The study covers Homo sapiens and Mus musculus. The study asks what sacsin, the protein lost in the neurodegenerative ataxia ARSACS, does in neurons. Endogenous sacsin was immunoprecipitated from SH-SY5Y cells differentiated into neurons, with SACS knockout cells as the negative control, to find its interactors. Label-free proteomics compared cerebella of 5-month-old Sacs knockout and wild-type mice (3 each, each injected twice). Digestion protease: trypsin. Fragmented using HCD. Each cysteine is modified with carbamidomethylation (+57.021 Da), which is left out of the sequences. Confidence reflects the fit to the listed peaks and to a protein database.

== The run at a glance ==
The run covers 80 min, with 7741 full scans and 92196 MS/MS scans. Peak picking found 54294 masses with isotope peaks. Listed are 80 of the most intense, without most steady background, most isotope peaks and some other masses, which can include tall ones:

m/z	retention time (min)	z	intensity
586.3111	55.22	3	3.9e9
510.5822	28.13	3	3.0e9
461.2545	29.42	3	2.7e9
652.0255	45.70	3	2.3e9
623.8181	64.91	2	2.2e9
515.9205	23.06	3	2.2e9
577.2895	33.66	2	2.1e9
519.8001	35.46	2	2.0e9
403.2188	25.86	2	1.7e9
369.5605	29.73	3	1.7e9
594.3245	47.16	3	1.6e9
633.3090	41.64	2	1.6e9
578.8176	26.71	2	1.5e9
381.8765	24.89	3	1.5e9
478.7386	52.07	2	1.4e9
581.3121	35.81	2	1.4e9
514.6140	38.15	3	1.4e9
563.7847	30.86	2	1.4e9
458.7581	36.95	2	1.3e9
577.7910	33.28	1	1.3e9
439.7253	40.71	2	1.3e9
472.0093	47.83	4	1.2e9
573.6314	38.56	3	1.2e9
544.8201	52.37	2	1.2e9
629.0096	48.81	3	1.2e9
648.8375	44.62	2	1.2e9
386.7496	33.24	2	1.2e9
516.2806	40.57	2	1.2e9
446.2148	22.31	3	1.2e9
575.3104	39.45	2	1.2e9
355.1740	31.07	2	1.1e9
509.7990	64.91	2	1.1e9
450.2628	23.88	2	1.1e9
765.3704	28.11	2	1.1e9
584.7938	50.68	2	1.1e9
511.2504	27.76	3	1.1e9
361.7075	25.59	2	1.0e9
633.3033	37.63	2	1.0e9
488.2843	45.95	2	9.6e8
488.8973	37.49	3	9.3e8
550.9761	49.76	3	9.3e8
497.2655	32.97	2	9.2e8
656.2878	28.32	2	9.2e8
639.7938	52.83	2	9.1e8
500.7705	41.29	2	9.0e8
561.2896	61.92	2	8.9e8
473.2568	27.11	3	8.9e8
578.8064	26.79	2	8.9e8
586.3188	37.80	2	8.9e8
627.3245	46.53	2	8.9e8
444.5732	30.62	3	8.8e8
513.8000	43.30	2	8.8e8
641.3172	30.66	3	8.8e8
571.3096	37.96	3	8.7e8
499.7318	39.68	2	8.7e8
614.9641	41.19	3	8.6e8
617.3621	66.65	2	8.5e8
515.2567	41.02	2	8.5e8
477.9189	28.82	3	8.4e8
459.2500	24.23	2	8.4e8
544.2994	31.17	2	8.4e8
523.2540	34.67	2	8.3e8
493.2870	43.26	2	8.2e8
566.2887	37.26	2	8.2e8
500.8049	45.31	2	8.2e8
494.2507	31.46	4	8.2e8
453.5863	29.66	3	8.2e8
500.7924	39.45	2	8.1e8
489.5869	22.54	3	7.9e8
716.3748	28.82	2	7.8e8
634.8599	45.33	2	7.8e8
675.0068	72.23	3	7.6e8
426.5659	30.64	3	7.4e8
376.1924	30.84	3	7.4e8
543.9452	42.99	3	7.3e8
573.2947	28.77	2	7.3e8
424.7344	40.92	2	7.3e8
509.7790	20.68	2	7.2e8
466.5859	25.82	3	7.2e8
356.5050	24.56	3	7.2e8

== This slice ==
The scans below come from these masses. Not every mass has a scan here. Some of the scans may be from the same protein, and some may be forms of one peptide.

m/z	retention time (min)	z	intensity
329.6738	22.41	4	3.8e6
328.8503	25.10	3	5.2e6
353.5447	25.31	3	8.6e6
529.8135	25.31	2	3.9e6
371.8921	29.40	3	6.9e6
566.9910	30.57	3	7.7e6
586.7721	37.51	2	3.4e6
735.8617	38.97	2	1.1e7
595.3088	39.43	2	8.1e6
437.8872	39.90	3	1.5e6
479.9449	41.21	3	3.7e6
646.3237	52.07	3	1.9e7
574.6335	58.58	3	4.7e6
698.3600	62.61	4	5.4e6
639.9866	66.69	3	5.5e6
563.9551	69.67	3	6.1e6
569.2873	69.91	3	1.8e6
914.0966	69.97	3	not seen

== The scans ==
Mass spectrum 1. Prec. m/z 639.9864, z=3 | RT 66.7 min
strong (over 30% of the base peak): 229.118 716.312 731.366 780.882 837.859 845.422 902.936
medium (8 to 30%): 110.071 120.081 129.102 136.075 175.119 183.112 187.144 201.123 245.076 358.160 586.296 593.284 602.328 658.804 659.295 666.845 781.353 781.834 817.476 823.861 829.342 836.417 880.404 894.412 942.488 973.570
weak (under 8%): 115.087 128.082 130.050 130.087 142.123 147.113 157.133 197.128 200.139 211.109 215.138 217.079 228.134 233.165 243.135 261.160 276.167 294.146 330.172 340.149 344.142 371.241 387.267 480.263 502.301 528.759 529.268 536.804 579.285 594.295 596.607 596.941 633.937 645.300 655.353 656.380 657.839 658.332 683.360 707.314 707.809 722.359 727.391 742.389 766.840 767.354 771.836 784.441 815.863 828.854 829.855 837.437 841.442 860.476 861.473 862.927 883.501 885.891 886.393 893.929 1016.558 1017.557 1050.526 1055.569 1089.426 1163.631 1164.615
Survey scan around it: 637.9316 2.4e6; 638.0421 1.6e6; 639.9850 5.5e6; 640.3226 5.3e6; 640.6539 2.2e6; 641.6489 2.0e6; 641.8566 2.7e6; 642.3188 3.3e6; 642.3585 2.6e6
Possible peptides:
#1 IDEVEEMLTNNRIWR | 0.99
From: NADH dehydrogenase [ubiquinone] iron-sulfur protein 2, mitochondrial (Ndufs2, Q91WD5)
What each peak is:
902.936 y14^2
731.366 y11^2
845.422 y13^2
229.118 b2
666.845 y10^2
201.123 a2
175.119 y1
358.160 b3
245.076 int. DE
602.328 y9^2
836.417 y13-H2O^2
187.144 int. LT-CO
942.488 y7-NH3
722.359 y11-H2O^2
893.929 y14-H2O^2
536.804 y8^2
215.138 int. LT
480.263 y7^2
658.332 y10-NH3^2
1055.569 y8-NH3
211.109 b2-H2O
841.442 y6-NH3
657.839 y10-H2O^2
340.149 b3-H2O
197.128 int. LT-H2O

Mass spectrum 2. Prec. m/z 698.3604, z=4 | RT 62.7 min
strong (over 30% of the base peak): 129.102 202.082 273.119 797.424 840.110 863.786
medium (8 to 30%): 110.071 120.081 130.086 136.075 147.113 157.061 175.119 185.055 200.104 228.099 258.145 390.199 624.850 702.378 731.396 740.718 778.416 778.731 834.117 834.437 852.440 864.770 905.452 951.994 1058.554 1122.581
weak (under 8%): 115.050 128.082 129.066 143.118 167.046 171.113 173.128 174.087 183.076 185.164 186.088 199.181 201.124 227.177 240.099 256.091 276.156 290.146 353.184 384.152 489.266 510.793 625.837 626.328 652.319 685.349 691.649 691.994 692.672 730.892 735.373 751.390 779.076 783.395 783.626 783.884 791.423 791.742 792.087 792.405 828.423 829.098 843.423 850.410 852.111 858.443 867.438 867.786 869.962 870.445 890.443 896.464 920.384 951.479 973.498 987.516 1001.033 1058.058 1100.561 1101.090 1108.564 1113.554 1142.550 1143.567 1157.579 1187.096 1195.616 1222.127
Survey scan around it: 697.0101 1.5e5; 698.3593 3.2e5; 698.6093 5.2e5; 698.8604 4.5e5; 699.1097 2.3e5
Possible peptides:
#1 SNAQGIDLNRNFPDLDRIVYVNEK | 0.99
From: Carboxypeptidase E (Cpe, Q00493)
What each peak is:
797.424 y20^3
202.082 b2
863.786 y22^3
273.119 b3
840.110 y21^3
129.102 y1-H2O
147.113 y1
740.718 y18^3
120.081 immonium F
624.850 y10^2
702.378 y17^3
778.416 y19^3
136.075 immonium Y
130.086 y1-NH3
185.055 b2-NH3
852.440 y14-H2O^2
200.104 int. AQ
258.145 y2-H2O
731.396 y12^2 iso1
390.199 y3
256.091 b3-NH3
730.892 y12^2
510.793 y8^2
276.156 y2
174.087 a2
1195.616 y20^2
186.088 int. NA
143.118 int. GI-CO
828.423 b15^2
1187.096 y20-NH3^2
171.113 int. GI
384.152 b4-NH3
652.319 y5
489.266 y4
751.390 y6
987.516 y16-H2O^2

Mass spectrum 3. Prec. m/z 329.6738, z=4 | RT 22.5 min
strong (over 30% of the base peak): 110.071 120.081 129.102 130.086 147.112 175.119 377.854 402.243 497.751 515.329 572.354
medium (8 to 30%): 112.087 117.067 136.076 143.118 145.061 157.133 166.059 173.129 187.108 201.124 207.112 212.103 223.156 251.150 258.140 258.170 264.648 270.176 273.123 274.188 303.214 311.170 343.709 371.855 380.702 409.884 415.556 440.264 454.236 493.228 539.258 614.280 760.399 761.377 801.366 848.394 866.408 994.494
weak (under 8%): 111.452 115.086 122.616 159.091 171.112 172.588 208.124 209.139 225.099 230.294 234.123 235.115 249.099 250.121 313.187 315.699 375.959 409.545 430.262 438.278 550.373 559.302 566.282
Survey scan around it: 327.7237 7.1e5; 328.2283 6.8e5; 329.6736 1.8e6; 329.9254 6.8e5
Possible peptides:
#1 ALHSFGIRDGDK | 0.99
From: Tubulin-specific chaperone cofactor E-like protein (Tbcel, Q8C5W3)
What each peak is:
110.071 immonium H
120.081 immonium F
129.102 y1-H2O
377.854 y10^3
147.112 y1
130.086 y1-NH3
497.751 y9^2
760.399 y7
454.236 y8^2
380.702 y7^2
157.133 a2
415.556 y11^3
112.087 immonium R-NH3
994.494 y9
566.282 y10^2

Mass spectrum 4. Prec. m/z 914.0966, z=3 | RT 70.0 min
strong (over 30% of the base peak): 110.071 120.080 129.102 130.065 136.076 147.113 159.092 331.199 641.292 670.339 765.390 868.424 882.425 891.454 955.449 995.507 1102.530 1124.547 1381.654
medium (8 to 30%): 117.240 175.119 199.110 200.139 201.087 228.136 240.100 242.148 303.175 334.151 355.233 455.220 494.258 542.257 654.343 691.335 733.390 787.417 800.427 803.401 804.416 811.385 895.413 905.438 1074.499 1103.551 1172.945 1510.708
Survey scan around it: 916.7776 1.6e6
Possible peptides:
#1 ARQWQPDIEWAEQFSGAVM[+15.9949]YPSK | 0.99
From: NADH dehydrogenase [ubiquinone] iron-sulfur protein 2, mitochondrial (Ndufs2, Q91WD5)
What each peak is:
1124.547 b9
670.339 b5
159.092 immonium W
955.449 y9
120.080 immonium F
1102.530 y10
868.424 y8
331.199 y3
136.076 immonium Y
891.454 y9-CH4SO
641.292 y5
147.113 y1
1381.654 b11
995.507 b8
882.425 b7
129.102 y1-H2O
691.335 b11^2
494.258 y4
1510.708 b12
201.087 int. AE
811.385 b13-NH3^2
228.136 int. GAV

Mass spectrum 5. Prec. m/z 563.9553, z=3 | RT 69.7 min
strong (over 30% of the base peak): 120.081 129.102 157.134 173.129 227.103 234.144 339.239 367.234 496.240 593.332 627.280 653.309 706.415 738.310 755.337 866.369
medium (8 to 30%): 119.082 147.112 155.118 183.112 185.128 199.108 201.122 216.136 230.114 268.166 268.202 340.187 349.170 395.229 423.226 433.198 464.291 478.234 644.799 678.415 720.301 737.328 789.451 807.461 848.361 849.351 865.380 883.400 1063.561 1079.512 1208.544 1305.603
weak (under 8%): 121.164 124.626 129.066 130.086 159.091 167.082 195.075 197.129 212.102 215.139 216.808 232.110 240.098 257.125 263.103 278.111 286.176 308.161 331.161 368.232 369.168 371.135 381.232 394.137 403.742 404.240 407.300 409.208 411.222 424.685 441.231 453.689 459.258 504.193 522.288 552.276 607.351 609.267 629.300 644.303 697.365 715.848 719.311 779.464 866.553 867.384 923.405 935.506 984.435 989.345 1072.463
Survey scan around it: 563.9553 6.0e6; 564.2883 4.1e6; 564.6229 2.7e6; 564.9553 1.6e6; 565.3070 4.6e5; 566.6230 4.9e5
Possible peptides:
#1 ALTVPE[-18.0106]LTQQMFDSK | 0.65
#2 ALTVPELT[-18.0106]QQMFDSK | 0.20
From: Tubulin beta-2A chain (Tubb2a, Q7TMM9) (or a close relative)
What each peak is under the best match:
234.144 y2
157.134 a2
367.234 b4-H2O
627.280 y5
653.309 y11^2
496.240 y4
755.337 y6
738.310 y6-NH3
120.081 immonium F
173.129 int. TV-CO
706.415 b7
593.332 b6
129.102 y1-H2O
866.369 y7-NH3
349.170 y3
185.128 b2
737.328 y6-H2O
268.166 b3-H2O
678.415 a7
147.112 y1
883.400 y7
644.799 y11-NH3^2
1079.512 y9-H2O
807.461 b8
216.136 y2-H2O
230.114 int. TQ
433.198 y7-H2O^2
789.451 b8-H2O
1305.603 y11
478.234 y4-H2O
183.112 int. TV-H2O
201.122 int. TV
1208.544 y10
464.291 b5-H2O
1063.561 b10
865.380 y7-H2O
644.303 y11-H2O^2
609.267 y5-H2O
197.129 int. VP
984.435 y8
130.086 y1-NH3
369.168 y6-H2O^2
779.464 a8
263.103 int. FD
212.102 int. TQ-H2O
286.176 b3
331.161 y3-H2O
308.161 int. VPE[-18.0106]
935.506 b9
215.139 int. LT
409.208 int. TVPE[-18.0106]
257.125 int. QQ

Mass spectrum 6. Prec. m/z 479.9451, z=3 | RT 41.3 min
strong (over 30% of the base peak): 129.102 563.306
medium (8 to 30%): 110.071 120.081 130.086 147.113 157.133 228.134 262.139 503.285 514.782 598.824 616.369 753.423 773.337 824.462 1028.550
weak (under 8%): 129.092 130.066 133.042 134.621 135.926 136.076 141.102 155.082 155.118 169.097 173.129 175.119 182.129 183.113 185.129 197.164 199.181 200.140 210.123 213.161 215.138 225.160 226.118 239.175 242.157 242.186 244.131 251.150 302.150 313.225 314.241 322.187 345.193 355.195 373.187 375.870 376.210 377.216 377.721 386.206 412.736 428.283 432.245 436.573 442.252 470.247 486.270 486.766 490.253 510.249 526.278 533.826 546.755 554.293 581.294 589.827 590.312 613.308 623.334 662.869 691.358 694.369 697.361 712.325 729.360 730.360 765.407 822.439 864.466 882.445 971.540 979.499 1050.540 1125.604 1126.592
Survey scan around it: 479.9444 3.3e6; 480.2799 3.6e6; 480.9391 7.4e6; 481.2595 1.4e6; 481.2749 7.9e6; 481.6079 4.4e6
Possible peptides:
#1 IKAPGFAHLAGLDK | 0.99
From: NADH dehydrogenase [ubiquinone] iron-sulfur protein 2, mitochondrial (Ndufs2, Q91WD5)
What each peak is:
129.102 y1-H2O
563.306 y11^2
598.824 y12^2
147.113 y1
1028.550 y10
753.423 y7
824.462 y8
157.133 int. LA-CO
130.086 y1-NH3
262.139 y2
616.369 y6
120.081 immonium F
110.071 immonium H
514.782 y10^2
503.285 y5
242.186 b2
141.102 int. AP-CO
155.082 int. PG
313.225 b3
1125.604 y11
226.118 int. APG
200.140 int. KA
169.097 int. AP
623.334 int. PGFAHL
432.245 y4
971.540 y9
373.187 int. APGF
302.150 int. PGF
510.249 int. PGFAH
442.252 y13^3
662.869 y13^2
486.270 y9^2
185.129 int. LA
377.216 y7^2
590.312 y12-NH3^2
322.187 int. AHL
412.736 y8^2
225.160 b2-NH3
251.150 int. HL
244.131 y2-H2O

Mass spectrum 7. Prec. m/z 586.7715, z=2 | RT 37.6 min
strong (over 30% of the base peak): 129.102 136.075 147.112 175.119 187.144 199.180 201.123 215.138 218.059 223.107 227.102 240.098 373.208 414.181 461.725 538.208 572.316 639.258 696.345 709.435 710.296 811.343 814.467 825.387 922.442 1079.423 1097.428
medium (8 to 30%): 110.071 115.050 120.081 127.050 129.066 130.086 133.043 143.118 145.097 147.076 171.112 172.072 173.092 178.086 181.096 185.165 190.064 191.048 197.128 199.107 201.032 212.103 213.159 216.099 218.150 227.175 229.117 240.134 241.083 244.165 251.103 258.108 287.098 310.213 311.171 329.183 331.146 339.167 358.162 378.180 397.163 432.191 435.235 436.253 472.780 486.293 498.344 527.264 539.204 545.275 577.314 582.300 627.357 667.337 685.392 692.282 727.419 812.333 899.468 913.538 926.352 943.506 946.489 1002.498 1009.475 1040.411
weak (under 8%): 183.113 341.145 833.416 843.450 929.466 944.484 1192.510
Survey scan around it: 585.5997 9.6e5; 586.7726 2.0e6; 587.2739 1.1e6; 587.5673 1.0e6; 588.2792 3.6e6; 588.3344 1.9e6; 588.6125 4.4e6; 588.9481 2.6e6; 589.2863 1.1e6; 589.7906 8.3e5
Possible peptides:
#1 YSPENFPYR | 0.99
From: Tubulin-specific chaperone cofactor E-like protein (Tbcel, Q8C5W3)
What each peak is:
922.442 y7
136.075 immonium Y
461.725 y7^2
696.345 y5
825.387 y6
223.107 a2
175.119 y1
120.081 immonium F
435.235 y3
582.300 y4
251.103 b2
1009.475 y8
341.145 int. PEN

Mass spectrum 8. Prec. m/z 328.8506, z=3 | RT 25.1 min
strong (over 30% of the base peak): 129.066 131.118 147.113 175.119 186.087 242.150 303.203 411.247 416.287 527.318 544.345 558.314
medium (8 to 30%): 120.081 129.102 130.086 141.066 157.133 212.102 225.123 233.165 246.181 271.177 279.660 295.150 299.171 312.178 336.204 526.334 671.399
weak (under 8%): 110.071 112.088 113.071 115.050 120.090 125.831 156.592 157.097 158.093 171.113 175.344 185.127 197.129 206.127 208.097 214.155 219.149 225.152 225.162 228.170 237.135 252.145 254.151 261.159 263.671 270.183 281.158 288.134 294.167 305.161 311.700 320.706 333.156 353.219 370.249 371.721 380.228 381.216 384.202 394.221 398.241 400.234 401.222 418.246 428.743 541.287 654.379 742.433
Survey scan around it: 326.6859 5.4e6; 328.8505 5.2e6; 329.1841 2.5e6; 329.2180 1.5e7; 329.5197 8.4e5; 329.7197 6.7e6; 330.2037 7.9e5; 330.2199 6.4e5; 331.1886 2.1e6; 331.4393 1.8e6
Possible peptides:
#1 GAGGALFVHR | 0.99
From: NADH dehydrogenase [ubiquinone] flavoprotein 2, mitochondrial (Ndufv2, Q9D6J6)
What each peak is:
558.314 y4
411.247 y3
129.066 b2
242.150 int. GAL
186.087 b3
175.119 y1
671.399 y5
312.178 y2
120.081 immonium F
336.204 y5^2
279.660 y4^2
299.171 int. GGAL
295.150 y2-NH3
110.071 immonium H
400.234 y7^2
428.743 y8^2
541.287 y4-NH3
206.127 y3^2
371.721 y6^2
158.093 a3
394.221 y3-NH3
384.202 int. FVH
294.167 y2-H2O
742.433 y6
156.592 y2^2
112.088 immonium R-NH3

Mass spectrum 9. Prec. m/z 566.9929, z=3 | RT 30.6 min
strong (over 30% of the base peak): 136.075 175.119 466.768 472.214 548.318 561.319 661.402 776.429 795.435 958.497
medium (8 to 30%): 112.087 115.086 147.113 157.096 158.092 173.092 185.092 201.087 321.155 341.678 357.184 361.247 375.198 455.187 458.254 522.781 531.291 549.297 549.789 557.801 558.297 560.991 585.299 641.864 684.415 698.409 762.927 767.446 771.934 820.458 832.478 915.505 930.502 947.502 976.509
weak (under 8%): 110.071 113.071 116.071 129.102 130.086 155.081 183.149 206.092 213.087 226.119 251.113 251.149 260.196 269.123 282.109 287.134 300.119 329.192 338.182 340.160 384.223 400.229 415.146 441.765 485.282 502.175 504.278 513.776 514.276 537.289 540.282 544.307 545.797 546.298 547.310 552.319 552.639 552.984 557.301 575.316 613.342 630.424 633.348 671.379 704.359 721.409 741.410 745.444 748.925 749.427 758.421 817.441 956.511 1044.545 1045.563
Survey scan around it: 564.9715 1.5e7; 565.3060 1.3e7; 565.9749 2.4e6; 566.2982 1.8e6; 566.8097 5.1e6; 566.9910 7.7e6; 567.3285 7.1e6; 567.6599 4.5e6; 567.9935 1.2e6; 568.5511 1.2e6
Possible peptides:
#1 RTVQQLRLEASIER | 0.99
From: Guanine nucleotide-binding protein G(I)/G(S)/G(O) subunit gamma-12 (Gng12, Q9DAS9)
What each peak is:
175.119 y1
561.319 prec-NH3^3
762.927 b13^2
158.092 y1-NH3
771.934 y13^2
112.087 immonium R-NH3
641.864 b11^2
560.991 prec-H2O^3
698.409 b12^2
817.441 y7
575.316 y5
557.301 y5-H2O
704.359 y6
613.342 b5
721.409 y12^2
441.765 b7^2
956.511 y8-NH3
287.134 y2-NH3
485.282 b4
504.278 y4
633.348 b11-NH3^2

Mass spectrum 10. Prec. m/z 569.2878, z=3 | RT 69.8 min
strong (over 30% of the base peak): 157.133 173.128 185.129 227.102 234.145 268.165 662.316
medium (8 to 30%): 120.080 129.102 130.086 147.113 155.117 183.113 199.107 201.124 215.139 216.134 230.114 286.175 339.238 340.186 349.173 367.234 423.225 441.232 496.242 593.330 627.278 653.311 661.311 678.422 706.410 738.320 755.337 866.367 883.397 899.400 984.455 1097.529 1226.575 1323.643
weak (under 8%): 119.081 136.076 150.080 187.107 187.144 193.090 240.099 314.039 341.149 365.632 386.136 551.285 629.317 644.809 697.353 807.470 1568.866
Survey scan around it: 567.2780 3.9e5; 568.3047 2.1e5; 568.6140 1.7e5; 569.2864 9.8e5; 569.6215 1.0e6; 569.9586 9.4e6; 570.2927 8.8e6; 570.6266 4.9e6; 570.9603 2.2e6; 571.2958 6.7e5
Possible peptides:
#1 ALT[-18.0106]VP[+15.9949]ELTQQMFDSK | 0.90
From: Tubulin beta-2A chain (Tubb2a, Q7TMM9) (or a close relative)
What each peak is:
157.133 a2
234.145 y2
185.129 b2
268.165 b3
339.238 a4
984.455 y8
627.278 y5
120.080 immonium F
367.234 b4
1097.529 y9
129.102 y1-H2O
755.337 y6
147.113 y1
661.311 y11-H2O^2
496.242 y4
738.320 y6-NH3
349.173 y3
883.397 y7
866.367 y7-NH3
130.086 y1-NH3
216.134 y2-H2O
155.117 int. T[-18.0106]V-CO
215.139 int. LT
183.113 int. T[-18.0106]V
1226.575 y10
230.114 int. TQ
187.144 int. LT-CO

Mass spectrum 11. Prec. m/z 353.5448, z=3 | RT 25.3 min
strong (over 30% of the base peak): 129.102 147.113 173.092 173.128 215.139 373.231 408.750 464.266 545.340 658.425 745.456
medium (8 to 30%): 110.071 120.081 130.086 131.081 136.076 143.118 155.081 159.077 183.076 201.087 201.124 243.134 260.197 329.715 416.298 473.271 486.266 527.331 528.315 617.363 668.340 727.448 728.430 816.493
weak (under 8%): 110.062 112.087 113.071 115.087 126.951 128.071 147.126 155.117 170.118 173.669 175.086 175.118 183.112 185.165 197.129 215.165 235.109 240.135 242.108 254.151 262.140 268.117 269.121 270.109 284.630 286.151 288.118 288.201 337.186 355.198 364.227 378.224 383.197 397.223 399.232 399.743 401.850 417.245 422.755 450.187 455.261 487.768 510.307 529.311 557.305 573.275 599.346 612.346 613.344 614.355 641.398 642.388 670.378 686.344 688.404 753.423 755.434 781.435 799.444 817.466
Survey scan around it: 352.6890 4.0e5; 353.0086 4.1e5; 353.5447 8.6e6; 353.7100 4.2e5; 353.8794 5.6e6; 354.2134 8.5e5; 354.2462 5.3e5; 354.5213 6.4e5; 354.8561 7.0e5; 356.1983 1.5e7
Possible peptides:
#1 LEASIERIK | 0.99
From: Guanine nucleotide-binding protein G(I)/G(S)/G(O) subunit gamma-12 (Gng12, Q9DAS9)
What each peak is:
545.340 y4
745.456 y6
215.139 a2
464.266 y8-H2O^2
658.425 y5
408.750 y7^2
373.231 y6^2
173.092 int. EA-CO
173.128 int. SI-CO
147.113 y1
129.102 y1-H2O
130.086 y1-NH3
329.715 y5^2
416.298 y3
243.134 b2
131.081 int. AS-CO
183.076 int. EA-H2O
473.271 y8^2
527.331 y4-H2O
159.077 int. AS
201.087 int. EA
528.315 y4-NH3
816.493 y7
260.197 y2
201.124 int. SI
727.448 y6-H2O
486.266 int. SIER
728.430 y6-NH3
364.227 y6-H2O^2
270.109 int. EAS-H2O
112.087 immonium R-NH3
641.398 y5-NH3
288.118 int. EAS
399.743 y7-H2O^2
383.197 b4-H2O
286.151 int. ER
183.112 int. SI-H2O
399.232 int. IER

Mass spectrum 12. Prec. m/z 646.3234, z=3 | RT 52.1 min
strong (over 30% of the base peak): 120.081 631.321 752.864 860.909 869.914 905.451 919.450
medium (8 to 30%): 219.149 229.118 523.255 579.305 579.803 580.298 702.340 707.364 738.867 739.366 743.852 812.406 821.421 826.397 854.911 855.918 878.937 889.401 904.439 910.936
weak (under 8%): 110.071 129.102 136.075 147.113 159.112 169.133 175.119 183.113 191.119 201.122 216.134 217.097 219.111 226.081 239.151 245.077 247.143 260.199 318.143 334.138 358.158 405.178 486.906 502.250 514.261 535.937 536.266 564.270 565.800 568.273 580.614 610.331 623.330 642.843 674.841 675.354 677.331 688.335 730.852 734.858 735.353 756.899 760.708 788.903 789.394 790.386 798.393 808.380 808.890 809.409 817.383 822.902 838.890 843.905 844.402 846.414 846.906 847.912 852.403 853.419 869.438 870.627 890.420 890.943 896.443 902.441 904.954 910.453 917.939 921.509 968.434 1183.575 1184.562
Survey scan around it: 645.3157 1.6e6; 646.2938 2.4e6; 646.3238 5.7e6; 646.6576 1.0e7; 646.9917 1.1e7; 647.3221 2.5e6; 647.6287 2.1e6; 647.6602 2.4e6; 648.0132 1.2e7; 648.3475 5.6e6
Possible peptides:
#1 IDEVEEM[+15.9949]LTNNRIWR as its M+3 isotope | 0.80
#2 IDEVEEMLTNNRIW[+15.9949]R as its M+3 isotope | 0.10
From: NADH dehydrogenase [ubiquinone] iron-sulfur protein 2, mitochondrial (Ndufs2, Q91WD5)
What each peak is under the best match:
910.936 y14^2
739.366 y11^2
878.937 y14-CH4SO^2
229.118 b2
707.364 y11-CH4SO^2
821.421 y13-CH4SO^2
201.122 a2
844.402 y13-H2O^2
730.852 b12^2
756.899 y12-CH4SO^2
853.419 y13^2
788.903 y12^2
175.119 y1
674.841 y10^2
358.158 b3
642.843 y10-CH4SO^2
610.331 y9^2

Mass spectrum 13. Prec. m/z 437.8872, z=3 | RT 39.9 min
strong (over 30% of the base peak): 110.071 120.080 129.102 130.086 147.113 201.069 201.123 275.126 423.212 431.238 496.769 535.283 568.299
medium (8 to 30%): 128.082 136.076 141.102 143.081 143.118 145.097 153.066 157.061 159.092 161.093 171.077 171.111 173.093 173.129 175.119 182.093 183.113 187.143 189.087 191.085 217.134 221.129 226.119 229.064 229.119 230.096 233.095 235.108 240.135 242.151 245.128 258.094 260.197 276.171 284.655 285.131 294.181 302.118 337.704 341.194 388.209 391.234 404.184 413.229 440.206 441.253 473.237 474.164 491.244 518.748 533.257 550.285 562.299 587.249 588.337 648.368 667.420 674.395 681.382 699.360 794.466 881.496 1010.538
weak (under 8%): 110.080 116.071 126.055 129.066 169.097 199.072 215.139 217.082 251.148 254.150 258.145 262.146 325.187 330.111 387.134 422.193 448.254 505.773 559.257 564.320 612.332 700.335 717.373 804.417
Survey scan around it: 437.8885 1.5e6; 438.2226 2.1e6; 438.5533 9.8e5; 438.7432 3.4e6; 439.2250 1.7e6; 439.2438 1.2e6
Possible peptides: not identified

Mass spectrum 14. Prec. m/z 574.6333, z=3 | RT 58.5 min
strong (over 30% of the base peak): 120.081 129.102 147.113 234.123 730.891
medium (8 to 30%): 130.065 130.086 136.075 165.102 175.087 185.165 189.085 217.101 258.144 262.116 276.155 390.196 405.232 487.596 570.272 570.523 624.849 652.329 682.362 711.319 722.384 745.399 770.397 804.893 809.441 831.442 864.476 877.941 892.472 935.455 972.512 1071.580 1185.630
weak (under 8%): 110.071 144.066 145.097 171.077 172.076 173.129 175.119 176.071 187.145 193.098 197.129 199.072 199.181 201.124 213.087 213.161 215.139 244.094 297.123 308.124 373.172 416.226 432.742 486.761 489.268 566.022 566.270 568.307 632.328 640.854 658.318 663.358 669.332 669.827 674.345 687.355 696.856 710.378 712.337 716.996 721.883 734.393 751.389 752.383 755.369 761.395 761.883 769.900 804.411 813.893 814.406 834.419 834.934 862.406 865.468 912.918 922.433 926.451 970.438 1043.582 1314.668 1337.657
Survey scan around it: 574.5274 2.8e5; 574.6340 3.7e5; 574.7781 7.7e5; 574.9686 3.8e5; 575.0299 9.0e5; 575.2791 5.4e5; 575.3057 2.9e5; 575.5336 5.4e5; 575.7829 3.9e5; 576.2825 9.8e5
Against scan 2, the neutral mass is about 1068.53 Da lighter. Recurring here: scan 2's y1, y2, y3, y4, y5, y6, y10^2 and y12^2.
Possible peptides:
#1 NFPDLDRIVYVNEK | 0.99
From: Carboxypeptidase E (Cpe, Q00493)
What each peak is:
730.891 y12^2
234.123 a2
120.081 immonium F
129.102 y1-H2O
147.113 y1
682.362 y11^2
130.086 y1-NH3
487.596 y12^3
624.849 y10^2
652.329 y5
722.384 y12-NH3^2
185.165 int. IV-CO
258.144 y2-H2O
136.075 immonium Y
390.196 y3
864.476 y7
262.116 b2
276.155 y2
1314.668 b11-H2O
489.268 y4
213.087 int. PD
721.883 y12-H2O^2
373.172 y3-NH3
432.742 y7^2
751.389 y6
710.378 int. PDLDRI
244.094 int. NE
804.411 y13^2
568.307 y9^2
213.161 int. IV

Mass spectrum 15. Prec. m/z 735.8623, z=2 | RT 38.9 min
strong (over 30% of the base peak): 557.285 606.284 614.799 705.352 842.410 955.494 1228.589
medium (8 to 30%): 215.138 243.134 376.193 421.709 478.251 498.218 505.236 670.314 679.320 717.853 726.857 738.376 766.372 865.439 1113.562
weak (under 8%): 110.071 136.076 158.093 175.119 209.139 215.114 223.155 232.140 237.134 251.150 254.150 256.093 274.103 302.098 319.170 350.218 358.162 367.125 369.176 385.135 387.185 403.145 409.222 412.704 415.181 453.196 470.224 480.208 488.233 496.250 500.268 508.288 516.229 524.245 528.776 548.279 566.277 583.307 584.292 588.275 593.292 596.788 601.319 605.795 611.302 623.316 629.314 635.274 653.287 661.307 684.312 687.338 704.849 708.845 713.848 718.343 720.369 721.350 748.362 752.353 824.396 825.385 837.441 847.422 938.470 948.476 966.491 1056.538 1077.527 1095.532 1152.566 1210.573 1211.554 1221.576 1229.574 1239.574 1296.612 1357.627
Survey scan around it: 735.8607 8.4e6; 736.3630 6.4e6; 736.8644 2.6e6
Possible peptides:
#1 RFRFNSESAGSGR | 0.90
From: Isoform 2 of HIRA-interacting protein 3 (HIRIP3, Q9BW71-2, Homo sapiens)
What each peak is:
726.857 prec-H2O^2
376.193 y4
1095.532 b9
548.279 b9^2
611.302 b11-H2O^2
175.119 y1
232.140 y2
1077.527 b9-H2O
319.170 y3
1296.612 b12
158.093 y1-NH3
1239.574 b11
1152.566 b10
1221.576 b11-H2O
215.114 y2-NH3

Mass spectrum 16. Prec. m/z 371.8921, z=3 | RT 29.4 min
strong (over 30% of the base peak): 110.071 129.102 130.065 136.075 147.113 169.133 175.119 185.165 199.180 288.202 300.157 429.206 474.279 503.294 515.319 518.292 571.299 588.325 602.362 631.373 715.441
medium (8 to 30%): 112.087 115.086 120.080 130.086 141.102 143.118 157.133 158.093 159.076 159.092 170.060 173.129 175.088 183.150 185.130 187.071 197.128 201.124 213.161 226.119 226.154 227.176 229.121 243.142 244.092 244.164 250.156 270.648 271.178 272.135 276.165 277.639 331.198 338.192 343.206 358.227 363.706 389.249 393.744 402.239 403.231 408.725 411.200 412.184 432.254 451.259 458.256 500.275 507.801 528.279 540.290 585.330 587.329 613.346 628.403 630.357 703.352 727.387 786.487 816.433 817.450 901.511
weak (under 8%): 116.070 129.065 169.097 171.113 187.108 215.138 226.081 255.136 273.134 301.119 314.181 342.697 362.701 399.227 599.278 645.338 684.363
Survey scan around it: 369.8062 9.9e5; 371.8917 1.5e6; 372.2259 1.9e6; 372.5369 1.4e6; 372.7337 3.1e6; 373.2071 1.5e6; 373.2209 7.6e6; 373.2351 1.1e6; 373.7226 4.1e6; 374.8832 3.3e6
Possible peptides:
#1 VLDALVAREK | 0.99
From: Trafficking protein particle complex subunit 5 (Trappc5, Q9CQA1)
What each peak is:
602.362 y5
185.165 a2
129.102 y1-H2O
503.294 y4
147.113 y1
300.157 int. LDA
715.441 y6
130.086 y1-NH3
786.487 y7
213.161 b2
901.511 y8
112.087 immonium R-NH3
451.259 y8^2
393.744 y7^2
358.227 y6^2
585.330 y5-NH3
507.801 y9^2
432.254 y3
243.142 y4-H2O^2
399.227 b4

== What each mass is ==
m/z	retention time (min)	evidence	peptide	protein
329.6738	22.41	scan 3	ALHSFGIRDGDK	Tbcel
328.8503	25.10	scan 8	GAGGALFVHR	Ndufv2
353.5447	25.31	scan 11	LEASIERIK	Gng12
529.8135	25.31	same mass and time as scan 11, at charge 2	LEASIERIK	Gng12
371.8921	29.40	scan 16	VLDALVAREK	Trappc5
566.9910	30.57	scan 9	RTVQQLRLEASIER	Gng12
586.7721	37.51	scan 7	YSPENFPYR	Tbcel
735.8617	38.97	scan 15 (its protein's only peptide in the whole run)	RFRFNSESAGSGR	HIRIP3 (rests on one peptide)
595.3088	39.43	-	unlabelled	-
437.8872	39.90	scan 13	unlabelled	-
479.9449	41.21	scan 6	IKAPGFAHLAGLDK	Ndufs2
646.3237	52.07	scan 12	IDEVEEM[+15.9949]LTNNRIWR as its M+3 isotope (site uncertain)	Ndufs2
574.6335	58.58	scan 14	NFPDLDRIVYVNEK	Cpe
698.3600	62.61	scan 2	SNAQGIDLNRNFPDLDRIVYVNEK	Cpe
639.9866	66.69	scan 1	IDEVEEMLTNNRIWR	Ndufs2
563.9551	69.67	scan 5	ALTVPE[-18.0106]LTQQMFDSK (site uncertain)	Tubb2a (or a close relative)
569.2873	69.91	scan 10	ALT[-18.0106]VP[+15.9949]ELTQQMFDSK	Tubb2a (or a close relative)
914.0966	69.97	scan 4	ARQWQPDIEWAEQFSGAVM[+15.9949]YPSK	Ndufs2

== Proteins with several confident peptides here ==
- Scans 1, 4, 6 and 12: 3 peptides of NADH dehydrogenase [ubiquinone] iron-sulfur protein 2, mitochondrial (Ndufs2, Q91WD5). These scans cover residues 34-56, 255-269 and 424-437 of its 463 residues.
- Scans 2 and 14: 2 peptides of Carboxypeptidase E (Cpe, Q00493). These scans cover residues 180-203 of its 476 residues.
- Scans 3 and 7: 2 peptides of Tubulin-specific chaperone cofactor E-like protein (Tbcel, Q8C5W3). These scans cover residues 17-25 and 405-416 of its 424 residues.
- Scans 9 and 11: 2 peptides of Guanine nucleotide-binding protein G(I)/G(S)/G(O) subunit gamma-12 (Gng12, Q9DAS9). These scans cover residues 16-31 of its 72 residues.